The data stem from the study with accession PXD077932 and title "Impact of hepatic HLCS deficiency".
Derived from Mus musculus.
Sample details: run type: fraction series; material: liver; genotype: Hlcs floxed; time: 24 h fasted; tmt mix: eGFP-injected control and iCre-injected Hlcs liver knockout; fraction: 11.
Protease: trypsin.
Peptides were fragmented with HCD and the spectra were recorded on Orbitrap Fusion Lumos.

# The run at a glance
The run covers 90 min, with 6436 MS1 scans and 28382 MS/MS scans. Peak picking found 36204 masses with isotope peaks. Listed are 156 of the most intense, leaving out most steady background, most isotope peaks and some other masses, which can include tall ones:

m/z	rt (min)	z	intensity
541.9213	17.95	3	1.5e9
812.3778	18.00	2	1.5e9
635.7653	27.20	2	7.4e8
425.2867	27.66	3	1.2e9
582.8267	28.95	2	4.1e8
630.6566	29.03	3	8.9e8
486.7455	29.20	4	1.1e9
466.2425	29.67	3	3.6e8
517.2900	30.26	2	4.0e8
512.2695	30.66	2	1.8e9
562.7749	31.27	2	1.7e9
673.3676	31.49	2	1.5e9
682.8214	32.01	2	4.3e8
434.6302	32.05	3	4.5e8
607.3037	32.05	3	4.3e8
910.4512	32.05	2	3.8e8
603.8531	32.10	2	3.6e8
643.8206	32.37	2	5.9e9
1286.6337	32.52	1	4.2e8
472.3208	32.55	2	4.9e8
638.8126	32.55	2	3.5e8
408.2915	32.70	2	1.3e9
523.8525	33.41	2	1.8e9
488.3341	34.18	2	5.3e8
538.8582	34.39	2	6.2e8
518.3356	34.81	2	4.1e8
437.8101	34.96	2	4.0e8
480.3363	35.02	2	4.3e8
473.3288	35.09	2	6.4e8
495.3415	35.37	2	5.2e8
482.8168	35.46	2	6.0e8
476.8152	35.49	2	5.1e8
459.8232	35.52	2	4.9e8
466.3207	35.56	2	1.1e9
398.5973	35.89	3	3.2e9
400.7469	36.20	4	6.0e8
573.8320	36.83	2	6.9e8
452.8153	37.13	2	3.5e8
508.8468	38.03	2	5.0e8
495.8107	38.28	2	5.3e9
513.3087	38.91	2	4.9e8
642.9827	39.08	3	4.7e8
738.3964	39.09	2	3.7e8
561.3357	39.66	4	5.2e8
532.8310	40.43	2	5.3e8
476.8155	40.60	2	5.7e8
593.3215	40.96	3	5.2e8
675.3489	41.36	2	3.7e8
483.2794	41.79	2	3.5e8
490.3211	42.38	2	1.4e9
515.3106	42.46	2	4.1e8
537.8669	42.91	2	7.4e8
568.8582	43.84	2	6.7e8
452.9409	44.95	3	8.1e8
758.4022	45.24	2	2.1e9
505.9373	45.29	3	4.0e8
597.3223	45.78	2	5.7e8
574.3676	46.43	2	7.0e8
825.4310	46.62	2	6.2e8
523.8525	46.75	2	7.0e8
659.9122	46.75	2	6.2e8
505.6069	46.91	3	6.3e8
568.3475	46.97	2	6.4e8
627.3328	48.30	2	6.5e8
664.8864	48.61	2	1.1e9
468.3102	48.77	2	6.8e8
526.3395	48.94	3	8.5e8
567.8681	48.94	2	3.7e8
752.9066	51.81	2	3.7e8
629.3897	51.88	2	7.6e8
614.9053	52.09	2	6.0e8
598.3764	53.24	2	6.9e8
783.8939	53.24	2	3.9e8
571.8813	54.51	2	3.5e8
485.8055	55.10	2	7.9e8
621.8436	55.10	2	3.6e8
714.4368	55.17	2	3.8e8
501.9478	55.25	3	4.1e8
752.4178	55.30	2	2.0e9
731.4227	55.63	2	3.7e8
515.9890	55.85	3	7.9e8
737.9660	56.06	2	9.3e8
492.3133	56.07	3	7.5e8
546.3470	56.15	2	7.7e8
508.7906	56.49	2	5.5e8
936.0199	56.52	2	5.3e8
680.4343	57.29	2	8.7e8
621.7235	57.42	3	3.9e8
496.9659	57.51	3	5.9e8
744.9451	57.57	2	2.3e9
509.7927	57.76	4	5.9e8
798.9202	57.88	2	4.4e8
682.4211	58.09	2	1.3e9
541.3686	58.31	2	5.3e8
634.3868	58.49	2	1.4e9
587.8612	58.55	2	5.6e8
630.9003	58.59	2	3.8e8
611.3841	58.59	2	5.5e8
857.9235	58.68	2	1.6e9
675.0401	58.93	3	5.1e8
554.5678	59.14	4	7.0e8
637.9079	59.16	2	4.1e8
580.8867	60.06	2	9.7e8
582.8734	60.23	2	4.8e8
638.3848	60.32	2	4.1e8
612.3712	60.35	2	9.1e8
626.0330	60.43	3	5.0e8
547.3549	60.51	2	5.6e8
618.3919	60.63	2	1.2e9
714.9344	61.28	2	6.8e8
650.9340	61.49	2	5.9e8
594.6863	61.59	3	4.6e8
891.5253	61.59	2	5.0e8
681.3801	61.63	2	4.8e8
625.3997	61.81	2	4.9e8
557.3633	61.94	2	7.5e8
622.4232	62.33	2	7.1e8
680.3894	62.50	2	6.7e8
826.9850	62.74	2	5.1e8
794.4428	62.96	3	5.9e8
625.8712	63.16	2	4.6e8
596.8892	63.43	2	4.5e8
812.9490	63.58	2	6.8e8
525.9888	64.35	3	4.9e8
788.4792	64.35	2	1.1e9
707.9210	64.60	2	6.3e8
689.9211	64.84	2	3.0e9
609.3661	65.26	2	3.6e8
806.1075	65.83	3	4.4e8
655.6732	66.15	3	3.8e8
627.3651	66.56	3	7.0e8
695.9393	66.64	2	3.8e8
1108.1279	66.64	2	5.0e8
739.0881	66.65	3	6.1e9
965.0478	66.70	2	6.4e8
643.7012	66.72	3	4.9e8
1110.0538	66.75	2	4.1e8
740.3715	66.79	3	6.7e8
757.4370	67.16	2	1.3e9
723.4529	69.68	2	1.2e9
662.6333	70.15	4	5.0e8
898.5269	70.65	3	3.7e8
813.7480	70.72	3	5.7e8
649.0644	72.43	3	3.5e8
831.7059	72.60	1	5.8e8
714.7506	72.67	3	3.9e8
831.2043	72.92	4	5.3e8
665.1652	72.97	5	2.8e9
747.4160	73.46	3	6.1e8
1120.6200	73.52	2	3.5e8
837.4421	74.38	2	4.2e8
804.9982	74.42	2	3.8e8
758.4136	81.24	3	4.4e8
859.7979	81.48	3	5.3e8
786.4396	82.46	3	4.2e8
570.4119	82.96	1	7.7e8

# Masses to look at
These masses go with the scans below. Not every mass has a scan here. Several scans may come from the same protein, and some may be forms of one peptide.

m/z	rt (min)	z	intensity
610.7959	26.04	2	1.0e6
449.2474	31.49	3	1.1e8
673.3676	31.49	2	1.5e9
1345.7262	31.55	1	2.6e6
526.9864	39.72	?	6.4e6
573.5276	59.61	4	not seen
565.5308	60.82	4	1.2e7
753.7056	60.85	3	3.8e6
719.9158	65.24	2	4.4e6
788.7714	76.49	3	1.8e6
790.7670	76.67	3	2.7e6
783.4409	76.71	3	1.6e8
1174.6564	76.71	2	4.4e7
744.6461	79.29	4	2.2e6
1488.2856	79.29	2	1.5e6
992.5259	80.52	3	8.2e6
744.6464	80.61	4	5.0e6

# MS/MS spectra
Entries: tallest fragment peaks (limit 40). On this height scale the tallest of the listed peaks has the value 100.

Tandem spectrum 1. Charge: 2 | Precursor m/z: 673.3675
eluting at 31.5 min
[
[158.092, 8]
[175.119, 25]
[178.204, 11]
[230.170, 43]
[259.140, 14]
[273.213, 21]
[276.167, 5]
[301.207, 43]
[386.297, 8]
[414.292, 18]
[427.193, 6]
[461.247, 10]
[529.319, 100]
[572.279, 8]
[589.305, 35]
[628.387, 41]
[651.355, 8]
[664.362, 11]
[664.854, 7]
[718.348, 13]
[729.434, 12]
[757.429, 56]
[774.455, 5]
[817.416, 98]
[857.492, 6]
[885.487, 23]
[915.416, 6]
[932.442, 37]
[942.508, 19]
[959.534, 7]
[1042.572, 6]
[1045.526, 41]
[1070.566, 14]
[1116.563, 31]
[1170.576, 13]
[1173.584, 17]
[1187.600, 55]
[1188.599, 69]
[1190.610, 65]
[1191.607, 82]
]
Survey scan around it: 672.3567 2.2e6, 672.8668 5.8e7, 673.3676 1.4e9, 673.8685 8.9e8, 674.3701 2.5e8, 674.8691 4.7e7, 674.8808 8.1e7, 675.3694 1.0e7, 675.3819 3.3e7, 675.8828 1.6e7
Peaks accounted for: 175.119 (y(1)) | 276.167 (y(2)) | 461.247 (y(4)) | 589.305 (y(5)) | 718.348 (y(6)) | 817.416 (y(7)) | 932.442 (y(8)) | 1045.526 (y(9)) | 301.207 (b(1)) | 414.292 (b(2)) | 529.319 (b(3)) | 628.387 (b(4)) | 757.429 (b(5)) | 885.487 (b(6)) | 942.508 (b(7)) | 1070.566 (b(8)) | 158.092 (y(1)-NH3) | 259.140 (y(2)-NH3) | 572.279 (y(5)-NH3) | 915.416 (y(8)-NH3) | 273.213 (a(1)) | 386.297 (a(2)) | 729.434 (a(5)) | 857.492 (a(6)) | 1042.572 (a(8)) | 664.362 (prec-H2O++) | 664.854 (prec-NH3++) | 230.170 (cleaved tag)
Rank 1: [TMT6plex]-AIDVEQGQTR
Estimated probability: 99%

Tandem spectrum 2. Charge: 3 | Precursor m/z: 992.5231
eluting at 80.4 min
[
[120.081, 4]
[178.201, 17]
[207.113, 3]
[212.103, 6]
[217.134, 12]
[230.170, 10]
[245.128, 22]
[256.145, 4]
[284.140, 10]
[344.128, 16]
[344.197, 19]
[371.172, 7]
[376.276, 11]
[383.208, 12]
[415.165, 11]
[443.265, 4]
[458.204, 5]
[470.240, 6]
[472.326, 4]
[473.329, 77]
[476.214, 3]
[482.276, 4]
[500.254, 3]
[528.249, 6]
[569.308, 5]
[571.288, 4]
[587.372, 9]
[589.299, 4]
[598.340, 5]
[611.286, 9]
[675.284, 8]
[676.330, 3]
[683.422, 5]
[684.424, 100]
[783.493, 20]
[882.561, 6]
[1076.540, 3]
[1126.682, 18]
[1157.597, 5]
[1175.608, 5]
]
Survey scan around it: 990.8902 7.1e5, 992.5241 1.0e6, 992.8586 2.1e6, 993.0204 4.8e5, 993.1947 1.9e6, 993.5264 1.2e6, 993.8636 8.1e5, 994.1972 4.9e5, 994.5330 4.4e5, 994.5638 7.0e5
Peaks accounted for: 376.276 (y(1)) | 473.329 (y(2)) | 587.372 (y(3)) | 684.424 (y(4)) | 783.493 (y(5)) | 882.561 (y(6)) | 1126.682 (y(8)) | 1076.540 (b(10)) | 1175.608 (b(11)) | 476.214 (b(5)-H2O) | 589.299 (b(6)-H2O) | 676.330 (b(7)-H2O) | 1157.597 (b(11)-H2O) | 207.113 (a(2)) | 212.103 (int(PN)) | 217.134 (int(PF-CO)) | 245.128 (int(PF)) | 256.145 (int(PW-CO)) | 284.140 (int(PW)) | 344.128 (int(PMD)) | 344.197 (int(PFV)) | 371.172 (int(SPW)) | 383.208 (int(PWV)) | 415.165 (int(PMDA)) | 443.265 (int(PFVV)) | 470.240 (int(SPWV)) | 482.276 (int(PWVV)) | 528.249 (int(PMDAL)) | 675.284 (int(PMDALM[Oxidation])) | 120.081 (F immonium) | 230.170 (cleaved tag)
Rank 1: SFGTTISPWVVPMDALM[Oxidation]PFVVPNPK[TMT6plex]
Estimated probability: 60%
Also possible: SFGTTISPWVVPM[Oxidation]DALMPFVVPNPK[TMT6plex], 25%
The site of the modification is ambiguous.

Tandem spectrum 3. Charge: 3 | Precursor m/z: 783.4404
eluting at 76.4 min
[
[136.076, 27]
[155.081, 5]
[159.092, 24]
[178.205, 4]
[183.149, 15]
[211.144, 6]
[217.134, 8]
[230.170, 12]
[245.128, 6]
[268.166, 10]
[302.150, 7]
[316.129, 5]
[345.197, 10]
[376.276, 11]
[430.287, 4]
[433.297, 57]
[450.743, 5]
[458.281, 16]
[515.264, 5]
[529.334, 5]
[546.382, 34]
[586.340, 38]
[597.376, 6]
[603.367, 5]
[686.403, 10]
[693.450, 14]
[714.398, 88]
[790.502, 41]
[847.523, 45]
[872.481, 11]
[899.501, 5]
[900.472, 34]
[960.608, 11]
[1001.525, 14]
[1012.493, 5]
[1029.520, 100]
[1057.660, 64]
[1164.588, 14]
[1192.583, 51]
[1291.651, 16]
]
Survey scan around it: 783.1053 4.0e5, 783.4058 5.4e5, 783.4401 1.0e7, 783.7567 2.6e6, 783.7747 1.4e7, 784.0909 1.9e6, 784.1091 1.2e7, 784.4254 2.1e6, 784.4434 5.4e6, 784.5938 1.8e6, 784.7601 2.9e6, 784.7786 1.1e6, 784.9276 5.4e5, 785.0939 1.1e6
Peaks accounted for: 376.276 (y(1)) | 433.297 (y(2)) | 546.382 (y(3)) | 693.450 (y(4)) | 790.502 (y(5)) | 847.523 (y(6)) | 960.608 (y(7)) | 1057.660 (y(8)) | 529.334 (y(8)++) | 345.197 (b(1)) | 458.281 (b(2)) | 586.340 (b(3)) | 714.398 (b(4)) | 900.472 (b(5)) | 1029.520 (b(6)) | 1192.583 (b(7)) | 1291.651 (b(8)) | 1012.493 (b(6)-NH3) | 430.287 (a(2)) | 686.403 (a(4)) | 872.481 (a(5)) | 1001.525 (a(6)) | 1164.588 (a(7)) | 155.081 (int(GP)) | 183.149 (int(PL-CO)) | 211.144 (int(PL)) | 217.134 (int(PF-CO)) | 245.128 (int(PF)) | 268.166 (int(PLG)) | 302.150 (int(GPF)) | 316.129 (int(WE)) | 136.076 (Y immonium) | 159.092 (W immonium) | 230.170 (cleaved tag)
Rank 1: [TMT6plex]-DIQQWEYVPLGPFLGK[TMT6plex]
Estimated probability: 99%

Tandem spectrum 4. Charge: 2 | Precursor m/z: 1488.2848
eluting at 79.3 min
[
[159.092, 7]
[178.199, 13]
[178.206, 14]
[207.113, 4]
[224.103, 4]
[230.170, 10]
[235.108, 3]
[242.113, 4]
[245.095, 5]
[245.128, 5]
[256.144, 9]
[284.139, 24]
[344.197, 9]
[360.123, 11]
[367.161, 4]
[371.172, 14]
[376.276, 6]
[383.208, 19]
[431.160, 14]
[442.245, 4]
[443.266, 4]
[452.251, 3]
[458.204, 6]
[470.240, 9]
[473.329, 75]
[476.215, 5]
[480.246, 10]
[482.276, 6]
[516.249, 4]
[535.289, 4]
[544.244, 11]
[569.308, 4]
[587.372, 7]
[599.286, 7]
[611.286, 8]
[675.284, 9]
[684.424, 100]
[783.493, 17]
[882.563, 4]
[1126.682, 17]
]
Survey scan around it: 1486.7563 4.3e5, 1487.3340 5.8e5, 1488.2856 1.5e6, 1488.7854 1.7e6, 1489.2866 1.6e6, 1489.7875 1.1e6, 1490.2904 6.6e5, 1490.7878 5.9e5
Peaks accounted for: 376.276 (y(1)) | 473.329 (y(2)) | 587.372 (y(3)) | 684.424 (y(4)) | 783.493 (y(5)) | 882.563 (y(6)) | 1126.682 (y(8)) | 235.108 (b(2)) | 476.215 (b(5)-H2O) | 207.113 (a(2)) | 245.095 (int(M[Oxidation]P)) | 245.128 (int(PF)) | 256.144 (int(PW-CO)) | 284.139 (int(PW)) | 344.197 (int(PFV)) | 371.172 (int(SPW)) | 383.208 (int(PWV)) | 443.266 (int(PFVV)) | 470.240 (int(SPWV)) | 482.276 (int(PWVV)) | 675.284 (int(PMDALM[Oxidation])) | 159.092 (W immonium) | 230.170 (cleaved tag)
Rank 1: SFGTTISPWVVPMDALM[Oxidation]PFVVPNPK[TMT6plex]
Estimated probability: 60%
Also possible: SFGTTISPWVVPM[Oxidation]DALMPFVVPNPK[TMT6plex], 25%
The site of the modification is ambiguous.

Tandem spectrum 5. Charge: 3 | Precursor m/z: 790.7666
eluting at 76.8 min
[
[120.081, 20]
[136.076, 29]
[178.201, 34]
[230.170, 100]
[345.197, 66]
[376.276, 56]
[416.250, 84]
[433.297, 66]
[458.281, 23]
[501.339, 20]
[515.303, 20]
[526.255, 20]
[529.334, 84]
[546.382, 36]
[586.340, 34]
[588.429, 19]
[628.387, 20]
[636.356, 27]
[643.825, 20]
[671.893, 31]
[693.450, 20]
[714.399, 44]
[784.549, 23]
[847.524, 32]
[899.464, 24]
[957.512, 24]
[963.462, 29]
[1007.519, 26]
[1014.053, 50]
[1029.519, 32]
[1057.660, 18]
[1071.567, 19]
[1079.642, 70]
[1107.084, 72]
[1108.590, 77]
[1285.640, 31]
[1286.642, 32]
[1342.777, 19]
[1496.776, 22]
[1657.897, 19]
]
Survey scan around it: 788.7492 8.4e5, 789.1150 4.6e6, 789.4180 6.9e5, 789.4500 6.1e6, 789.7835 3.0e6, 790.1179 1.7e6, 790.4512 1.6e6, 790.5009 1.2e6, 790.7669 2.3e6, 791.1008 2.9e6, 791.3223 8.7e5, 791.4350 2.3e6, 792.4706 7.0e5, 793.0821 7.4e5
Relative to scan 3, this peptide measures about 21.98 Da heavier. Recurring here: scan 3's b(4), y(1), y(2), y(3), y(4), y(6), y(8) and y(8)++.
Peaks accounted for: 376.276 (y(1)) | 433.297 (y(2)) | 546.382 (y(3)) | 693.450 (y(4)) | 847.524 (y(6)) | 1057.660 (y(8)) | 529.334 (y(8)++) | 345.197 (b(1)) | 458.281 (b(2)) | 586.340 (b(3)) | 714.399 (b(4)) | 120.081 (F immonium) | 136.076 (Y immonium) | 230.170 (cleaved tag)
Rank 1: [TMT6plex]-DIQQWEYVPLGPFLGK[TMT6plex] + a sodium ion in place of a proton (+21.982 Da) (site open)
Estimated probability: 90%

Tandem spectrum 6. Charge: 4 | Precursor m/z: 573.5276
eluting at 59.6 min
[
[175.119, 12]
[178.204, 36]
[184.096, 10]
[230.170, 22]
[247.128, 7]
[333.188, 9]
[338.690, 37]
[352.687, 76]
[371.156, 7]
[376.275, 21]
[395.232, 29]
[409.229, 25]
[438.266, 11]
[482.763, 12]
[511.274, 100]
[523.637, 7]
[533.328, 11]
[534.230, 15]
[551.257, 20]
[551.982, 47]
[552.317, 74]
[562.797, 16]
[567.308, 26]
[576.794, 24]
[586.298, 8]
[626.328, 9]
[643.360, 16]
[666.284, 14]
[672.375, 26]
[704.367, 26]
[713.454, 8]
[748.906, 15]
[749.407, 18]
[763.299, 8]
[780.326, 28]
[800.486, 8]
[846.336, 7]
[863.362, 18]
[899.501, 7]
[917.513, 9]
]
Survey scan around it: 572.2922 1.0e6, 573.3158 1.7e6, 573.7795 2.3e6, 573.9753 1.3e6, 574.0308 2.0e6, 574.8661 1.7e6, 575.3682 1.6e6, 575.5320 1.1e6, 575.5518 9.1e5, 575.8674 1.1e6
Peaks accounted for: 175.119 (y(1)) | 333.188 (y(3)) | 551.257 (y(4)) | 666.284 (y(5)) | 780.326 (y(6)) | 438.266 (b(2)) | 567.308 (b(3)) | 704.367 (b(4)) | 352.687 (b(4)++) | 409.229 (b(5)++) | 482.763 (b(6)++) | 511.274 (b(7)++) | 576.794 (b(8)++) | 626.328 (b(9)++) | 534.230 (y(4)-NH3) | 763.299 (y(6)-NH3) | 863.362 (y(7)-CH4SO) | 230.170 (cleaved tag)
Rank 1: [TMT6plex]-AHEHIFGMVLM[Oxidation]NDW[Dioxidation]SAR
Estimated probability: 90%

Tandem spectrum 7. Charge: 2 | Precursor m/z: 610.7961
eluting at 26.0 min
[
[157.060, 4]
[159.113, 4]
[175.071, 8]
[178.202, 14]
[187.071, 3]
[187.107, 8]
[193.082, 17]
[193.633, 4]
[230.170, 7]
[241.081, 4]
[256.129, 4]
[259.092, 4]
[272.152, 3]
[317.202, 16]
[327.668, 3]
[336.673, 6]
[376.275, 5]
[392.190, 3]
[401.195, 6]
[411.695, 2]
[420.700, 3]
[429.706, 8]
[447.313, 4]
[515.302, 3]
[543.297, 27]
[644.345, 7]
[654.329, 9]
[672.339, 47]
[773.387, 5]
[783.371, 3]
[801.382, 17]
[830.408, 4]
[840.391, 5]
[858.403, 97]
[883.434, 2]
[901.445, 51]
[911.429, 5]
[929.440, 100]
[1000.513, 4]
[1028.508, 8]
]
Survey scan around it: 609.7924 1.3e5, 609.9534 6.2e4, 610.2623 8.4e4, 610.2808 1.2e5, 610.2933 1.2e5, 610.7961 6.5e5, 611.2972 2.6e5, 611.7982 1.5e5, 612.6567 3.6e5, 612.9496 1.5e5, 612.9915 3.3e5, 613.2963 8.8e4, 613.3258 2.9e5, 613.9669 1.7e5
Peaks accounted for: 193.082 (y(2)) | 317.202 (b(1)) | 543.297 (b(3)) | 672.339 (b(4)) | 801.382 (b(5)) | 858.403 (b(6)) | 929.440 (b(7)) | 1028.508 (b(8)) | 175.071 (y(2)-H2O) | 654.329 (b(4)-H2O) | 783.371 (b(5)-H2O) | 840.391 (b(6)-H2O) | 911.429 (b(7)-H2O) | 515.302 (a(3)) | 644.345 (a(4)) | 773.387 (a(5)) | 830.408 (a(6)) | 901.445 (a(7)) | 1000.513 (a(8)) | 159.113 (int(VS-CO)) | 187.071 (int(EG)) | 187.107 (int(VS)) | 241.081 (int(EE-H2O)) | 259.092 (int(EE)) | 230.170 (cleaved tag)
Rank 1: [TMT6plex]-SPEEEGAVSS
Estimated probability: 99%

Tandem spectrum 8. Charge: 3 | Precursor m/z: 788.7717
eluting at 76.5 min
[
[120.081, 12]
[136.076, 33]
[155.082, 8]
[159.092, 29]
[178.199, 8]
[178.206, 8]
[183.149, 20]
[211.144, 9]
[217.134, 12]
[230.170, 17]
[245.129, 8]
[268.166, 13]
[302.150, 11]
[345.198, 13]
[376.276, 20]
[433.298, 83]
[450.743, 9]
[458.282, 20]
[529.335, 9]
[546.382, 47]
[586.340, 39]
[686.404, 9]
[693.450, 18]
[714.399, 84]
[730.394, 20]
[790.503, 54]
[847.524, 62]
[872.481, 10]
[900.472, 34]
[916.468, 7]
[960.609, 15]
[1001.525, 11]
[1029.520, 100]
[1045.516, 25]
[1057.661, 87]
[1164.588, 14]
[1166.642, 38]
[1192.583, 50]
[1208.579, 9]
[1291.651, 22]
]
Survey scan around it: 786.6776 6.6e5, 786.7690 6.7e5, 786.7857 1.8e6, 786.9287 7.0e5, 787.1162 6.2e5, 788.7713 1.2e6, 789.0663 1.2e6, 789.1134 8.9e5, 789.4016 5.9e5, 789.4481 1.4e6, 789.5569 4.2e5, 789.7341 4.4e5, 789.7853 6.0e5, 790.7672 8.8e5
Peaks accounted for: 376.276 (y(1)) | 433.298 (y(2)) | 546.382 (y(3)) | 693.450 (y(4)) | 790.503 (y(5)) | 847.524 (y(6)) | 960.609 (y(7)) | 345.198 (b(1)) | 458.282 (b(2)) | 586.340 (b(3)) | 714.399 (b(4)) | 900.472 (b(5)) | 1029.520 (b(6)) | 1192.583 (b(7)) | 1291.651 (b(8)) | 686.404 (a(4)) | 872.481 (a(5)) | 1001.525 (a(6)) | 1164.588 (a(7)) | 155.082 (int(GP)) | 217.134 (int(PF-CO)) | 245.129 (int(PF)) | 268.166 (int(LGP)) | 302.150 (int(GPF)) | 120.081 (F immonium) | 136.076 (Y immonium) | 159.092 (W immonium) | 230.170 (cleaved tag)
Rank 1: [TMT6plex]-DIQQWEYVP[Oxidation]LGPFLGK[TMT6plex]
Estimated probability: 35%
Also possible: [TMT6plex]-DIQQW[Oxidation]EYVPLGPFLGK[TMT6plex], 5%; none of these, 60%
The site of the modification is ambiguous.

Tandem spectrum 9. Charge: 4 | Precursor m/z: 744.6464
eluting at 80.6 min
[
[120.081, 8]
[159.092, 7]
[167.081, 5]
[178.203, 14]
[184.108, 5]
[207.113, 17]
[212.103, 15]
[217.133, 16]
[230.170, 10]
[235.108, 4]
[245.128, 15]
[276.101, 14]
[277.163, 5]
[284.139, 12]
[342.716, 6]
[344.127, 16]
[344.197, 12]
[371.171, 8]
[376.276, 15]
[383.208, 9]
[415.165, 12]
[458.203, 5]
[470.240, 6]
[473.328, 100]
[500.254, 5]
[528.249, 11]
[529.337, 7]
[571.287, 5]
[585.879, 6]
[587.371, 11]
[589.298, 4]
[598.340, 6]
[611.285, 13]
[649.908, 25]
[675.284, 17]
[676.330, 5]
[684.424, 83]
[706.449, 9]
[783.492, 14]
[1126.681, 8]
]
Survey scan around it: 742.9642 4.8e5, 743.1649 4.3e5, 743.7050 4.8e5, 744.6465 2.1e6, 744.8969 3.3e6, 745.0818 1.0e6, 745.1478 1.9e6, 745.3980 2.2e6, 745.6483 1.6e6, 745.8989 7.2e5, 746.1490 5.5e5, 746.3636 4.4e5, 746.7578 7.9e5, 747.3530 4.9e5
Peaks accounted for: 376.276 (y(1)) | 473.328 (y(2)) | 587.371 (y(3)) | 684.424 (y(4)) | 342.716 (y(4)++) | 783.492 (y(5)) | 1126.681 (y(8)) | 235.108 (b(2)) | 589.298 (b(6)-H2O) | 676.330 (b(7)-H2O) | 207.113 (a(2)) | 184.108 (int(PN-CO)) | 212.103 (int(PN)) | 217.133 (int(PF-CO)) | 245.128 (int(PF)) | 284.139 (int(PW)) | 344.197 (int(PFV)) | 371.171 (int(SPW)) | 383.208 (int(PWV)) | 470.240 (int(SPWV)) | 675.284 (int(PM[Oxidation]DALM)) | 120.081 (F immonium) | 159.092 (W immonium) | 230.170 (cleaved tag)
Rank 1: SFGTTISPWVVPM[Oxidation]DALMPFVVPNPK[TMT6plex]
Estimated probability: 45%
Also possible: SFGTTISPWVVPMDALM[Oxidation]PFVVPNPK[TMT6plex], 40%; none of these, 15%
The site of the modification is ambiguous.

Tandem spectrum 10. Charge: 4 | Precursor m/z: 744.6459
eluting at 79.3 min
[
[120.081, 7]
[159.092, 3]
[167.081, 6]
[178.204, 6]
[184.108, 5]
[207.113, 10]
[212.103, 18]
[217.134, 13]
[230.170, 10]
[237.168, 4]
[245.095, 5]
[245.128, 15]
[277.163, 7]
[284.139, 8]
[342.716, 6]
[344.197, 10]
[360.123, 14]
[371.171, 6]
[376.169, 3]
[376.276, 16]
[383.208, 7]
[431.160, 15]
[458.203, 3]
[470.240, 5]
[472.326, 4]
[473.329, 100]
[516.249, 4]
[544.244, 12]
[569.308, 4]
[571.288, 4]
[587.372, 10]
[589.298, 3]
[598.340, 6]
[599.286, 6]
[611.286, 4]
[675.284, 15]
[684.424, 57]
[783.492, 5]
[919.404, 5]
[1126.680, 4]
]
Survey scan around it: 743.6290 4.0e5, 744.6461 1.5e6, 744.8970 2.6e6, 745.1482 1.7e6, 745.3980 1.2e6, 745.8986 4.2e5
Peaks accounted for: 376.276 (y(1)) | 473.329 (y(2)) | 237.168 (y(2)++) | 587.372 (y(3)) | 684.424 (y(4)) | 342.716 (y(4)++) | 783.492 (y(5)) | 1126.680 (y(8)) | 589.298 (b(6)-H2O) | 207.113 (a(2)) | 184.108 (int(PN-CO)) | 212.103 (int(PN)) | 217.134 (int(PF-CO)) | 245.095 (int(M[Oxidation]P)) | 245.128 (int(PF)) | 284.139 (int(PW)) | 344.197 (int(PFV)) | 371.171 (int(SPW)) | 383.208 (int(PWV)) | 470.240 (int(SPWV)) | 675.284 (int(PMDALM[Oxidation])) | 120.081 (F immonium) | 159.092 (W immonium) | 230.170 (cleaved tag)
Rank 1: SFGTTISPWVVPMDALM[Oxidation]PFVVPNPK[TMT6plex]
Estimated probability: 45%
Also possible: SFGTTISPWVVPM[Oxidation]DALMPFVVPNPK[TMT6plex], 40%; none of these, 15%
The site of the modification is ambiguous.

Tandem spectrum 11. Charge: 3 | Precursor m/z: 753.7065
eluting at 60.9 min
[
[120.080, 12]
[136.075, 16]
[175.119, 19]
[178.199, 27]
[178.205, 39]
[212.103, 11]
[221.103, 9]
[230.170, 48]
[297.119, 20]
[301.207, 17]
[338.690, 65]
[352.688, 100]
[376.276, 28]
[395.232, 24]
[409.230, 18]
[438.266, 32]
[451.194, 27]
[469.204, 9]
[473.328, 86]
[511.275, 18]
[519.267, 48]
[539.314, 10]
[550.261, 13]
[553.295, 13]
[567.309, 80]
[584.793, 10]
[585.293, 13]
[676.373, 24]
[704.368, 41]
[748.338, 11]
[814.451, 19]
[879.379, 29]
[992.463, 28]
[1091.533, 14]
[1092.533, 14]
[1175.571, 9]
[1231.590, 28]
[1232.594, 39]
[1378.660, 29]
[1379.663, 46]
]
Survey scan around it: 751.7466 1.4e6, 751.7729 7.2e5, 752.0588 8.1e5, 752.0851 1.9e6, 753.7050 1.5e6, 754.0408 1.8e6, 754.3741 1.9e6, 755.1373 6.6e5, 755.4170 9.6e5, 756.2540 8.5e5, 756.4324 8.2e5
Compared with scan 6, the neutral mass is about 31.98 Da lighter. Shared peaks include that scan's b(2), b(3), b(4), b(4)++, b(5)++, b(7)++ and y(1). Shifted by that mass: that scan's y(4) to 519.267, y(6) to 748.338.
Peaks accounted for: 175.119 (y(1)) | 519.267 (y(4)) | 748.338 (y(6)) | 879.379 (y(7)) | 992.463 (y(8)) | 1091.533 (y(9)) | 301.207 (b(1)) | 438.266 (b(2)) | 567.309 (b(3)) | 704.368 (b(4)) | 352.688 (b(4)++) | 409.230 (b(5)++) | 511.275 (b(7)++) | 584.793 (b(8)++) | 1231.590 (y(11)-CH4SO) | 1378.660 (y(12)-CH4SO) | 539.314 (a(3)) | 676.373 (a(4)) | 120.080 (F immonium) | 230.170 (cleaved tag) | 585.293 (b(8)++ isotope) | 1092.533 (y(9) isotope) | 1232.594 (y(11)-CH4SO isotope) | 1379.663 (y(12)-CH4SO isotope)
Rank 1: [TMT6plex]-AHEHIFGM[Oxidation]VLMNDWSAR
Estimated probability: 99%

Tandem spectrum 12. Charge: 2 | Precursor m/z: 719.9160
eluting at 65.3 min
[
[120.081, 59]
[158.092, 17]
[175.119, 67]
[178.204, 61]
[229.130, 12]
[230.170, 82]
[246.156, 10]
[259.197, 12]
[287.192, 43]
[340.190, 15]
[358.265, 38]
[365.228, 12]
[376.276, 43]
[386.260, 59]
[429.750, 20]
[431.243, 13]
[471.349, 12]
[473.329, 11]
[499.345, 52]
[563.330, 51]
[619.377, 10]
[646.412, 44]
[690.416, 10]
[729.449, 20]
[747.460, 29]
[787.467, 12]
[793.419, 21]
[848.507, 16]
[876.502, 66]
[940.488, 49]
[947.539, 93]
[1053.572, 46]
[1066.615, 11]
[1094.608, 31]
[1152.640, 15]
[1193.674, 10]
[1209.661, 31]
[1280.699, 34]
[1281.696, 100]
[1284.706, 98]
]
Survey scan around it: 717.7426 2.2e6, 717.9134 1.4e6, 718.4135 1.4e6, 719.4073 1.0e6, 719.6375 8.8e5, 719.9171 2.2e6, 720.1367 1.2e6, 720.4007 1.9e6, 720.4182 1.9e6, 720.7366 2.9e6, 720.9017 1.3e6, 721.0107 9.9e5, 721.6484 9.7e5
Peaks accounted for: 175.119 (y(1)) | 246.156 (y(2)) | 563.330 (y(5)) | 793.419 (y(7)) | 940.488 (y(8)) | 1053.572 (y(9)) | 1152.640 (y(10)) | 287.192 (b(1)) | 386.260 (b(2)) | 499.345 (b(3)) | 646.412 (b(4)) | 747.460 (b(5)) | 876.502 (b(6)) | 947.539 (b(7)) | 1094.608 (b(8)) | 1193.674 (b(9)) | 158.092 (y(1)-NH3) | 229.130 (y(2)-NH3) | 729.449 (b(5)-H2O) | 259.197 (a(1)) | 358.265 (a(2)) | 471.349 (a(3)) | 848.507 (a(6)) | 1066.615 (a(8)) | 120.081 (F immonium) | 230.170 (cleaved tag)
Rank 1: [TMT6plex]-GVIFTEAFVAR
Estimated probability: 99%

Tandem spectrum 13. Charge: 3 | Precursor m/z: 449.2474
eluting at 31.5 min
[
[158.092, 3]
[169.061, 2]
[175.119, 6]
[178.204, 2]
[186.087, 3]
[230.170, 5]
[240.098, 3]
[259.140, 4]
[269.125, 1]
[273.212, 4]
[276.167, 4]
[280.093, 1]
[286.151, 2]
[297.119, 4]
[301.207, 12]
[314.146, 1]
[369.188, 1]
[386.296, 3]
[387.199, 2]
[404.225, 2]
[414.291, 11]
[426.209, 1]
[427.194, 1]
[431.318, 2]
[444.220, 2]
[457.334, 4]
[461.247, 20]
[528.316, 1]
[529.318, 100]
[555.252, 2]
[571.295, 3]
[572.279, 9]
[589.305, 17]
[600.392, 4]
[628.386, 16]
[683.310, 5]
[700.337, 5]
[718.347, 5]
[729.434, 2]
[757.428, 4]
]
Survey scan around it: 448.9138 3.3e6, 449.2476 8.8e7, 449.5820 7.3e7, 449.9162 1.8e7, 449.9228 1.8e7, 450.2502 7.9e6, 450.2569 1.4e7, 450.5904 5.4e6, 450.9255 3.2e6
Same neutral mass as scan 1, in a different charge state and at about the same time. Recurring here: scan 1's b(3), b(4), b(5), y(1), y(2), y(4), y(5) and y(6).
Peaks accounted for: 175.119 (y(1)) | 276.167 (y(2)) | 404.225 (y(3)) | 461.247 (y(4)) | 589.305 (y(5)) | 718.347 (y(6)) | 301.207 (b(1)) | 414.291 (b(2)) | 529.318 (b(3)) | 628.386 (b(4)) | 757.428 (b(5)) | 158.092 (y(1)-NH3) | 259.140 (y(2)-NH3) | 387.199 (y(3)-NH3) | 444.220 (y(4)-NH3) | 571.295 (y(5)-H2O) | 572.279 (y(5)-NH3) | 286.151 (y(5)-H2O++) | 700.337 (y(6)-H2O) | 273.212 (a(1)) | 386.296 (a(2)) | 600.392 (a(4)) | 729.434 (a(5)) | 186.087 (int(QG)) | 314.146 (int(QGQ)) | 230.170 (cleaved tag)
Rank 1: [TMT6plex]-AIDVEQGQTR
Estimated probability: 99%

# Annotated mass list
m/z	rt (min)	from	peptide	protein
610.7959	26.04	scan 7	[TMT6plex]-SPEEEGAVSS	Srsf2
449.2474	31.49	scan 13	[TMT6plex]-AIDVEQGQTR	Fah
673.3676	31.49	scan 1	[TMT6plex]-AIDVEQGQTR	Fah
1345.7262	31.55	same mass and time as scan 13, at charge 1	[TMT6plex]-AIDVEQGQTR	Fah
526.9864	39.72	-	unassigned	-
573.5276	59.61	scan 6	[TMT6plex]-AHEHIFGMVLM[Oxidation]NDW[Dioxidation]SAR	Fah
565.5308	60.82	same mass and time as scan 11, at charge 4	[TMT6plex]-AHEHIFGM[Oxidation]VLMNDWSAR	Fah
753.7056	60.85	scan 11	[TMT6plex]-AHEHIFGM[Oxidation]VLMNDWSAR	Fah
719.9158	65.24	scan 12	[TMT6plex]-GVIFTEAFVAR	Ufl1
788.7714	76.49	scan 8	[TMT6plex]-DIQQWEYVP[Oxidation]LGPFLGK[TMT6plex] (only a guess)	Fah, if the peptide is right
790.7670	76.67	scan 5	[TMT6plex]-DIQQWEYVPLGPFLGK[TMT6plex] plus a sodium ion in place of a proton (+21.982 Da), site not determined	Fah
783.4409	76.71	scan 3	[TMT6plex]-DIQQWEYVPLGPFLGK[TMT6plex]	Fah
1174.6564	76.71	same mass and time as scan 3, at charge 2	[TMT6plex]-DIQQWEYVPLGPFLGK[TMT6plex]	Fah
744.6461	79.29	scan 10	SFGTTISPWVVPMDALM[Oxidation]PFVVPNPK[TMT6plex] (site uncertain)	Fah
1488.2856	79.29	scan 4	SFGTTISPWVVPMDALM[Oxidation]PFVVPNPK[TMT6plex] (site uncertain)	Fah
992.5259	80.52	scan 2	SFGTTISPWVVPMDALM[Oxidation]PFVVPNPK[TMT6plex] (site uncertain)	Fah
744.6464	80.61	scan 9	SFGTTISPWVVPM[Oxidation]DALMPFVVPNPK[TMT6plex] (site uncertain)	Fah

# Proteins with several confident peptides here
- Scans 1, 2, 3, 4, 5, 6, 9, 10, 11 and 13: 4 peptides of Fumarylacetoacetase (Fah, P35505). These scans cover residues 221-278 and 372-381 of its 419 residues. Scan 8 may belong here too.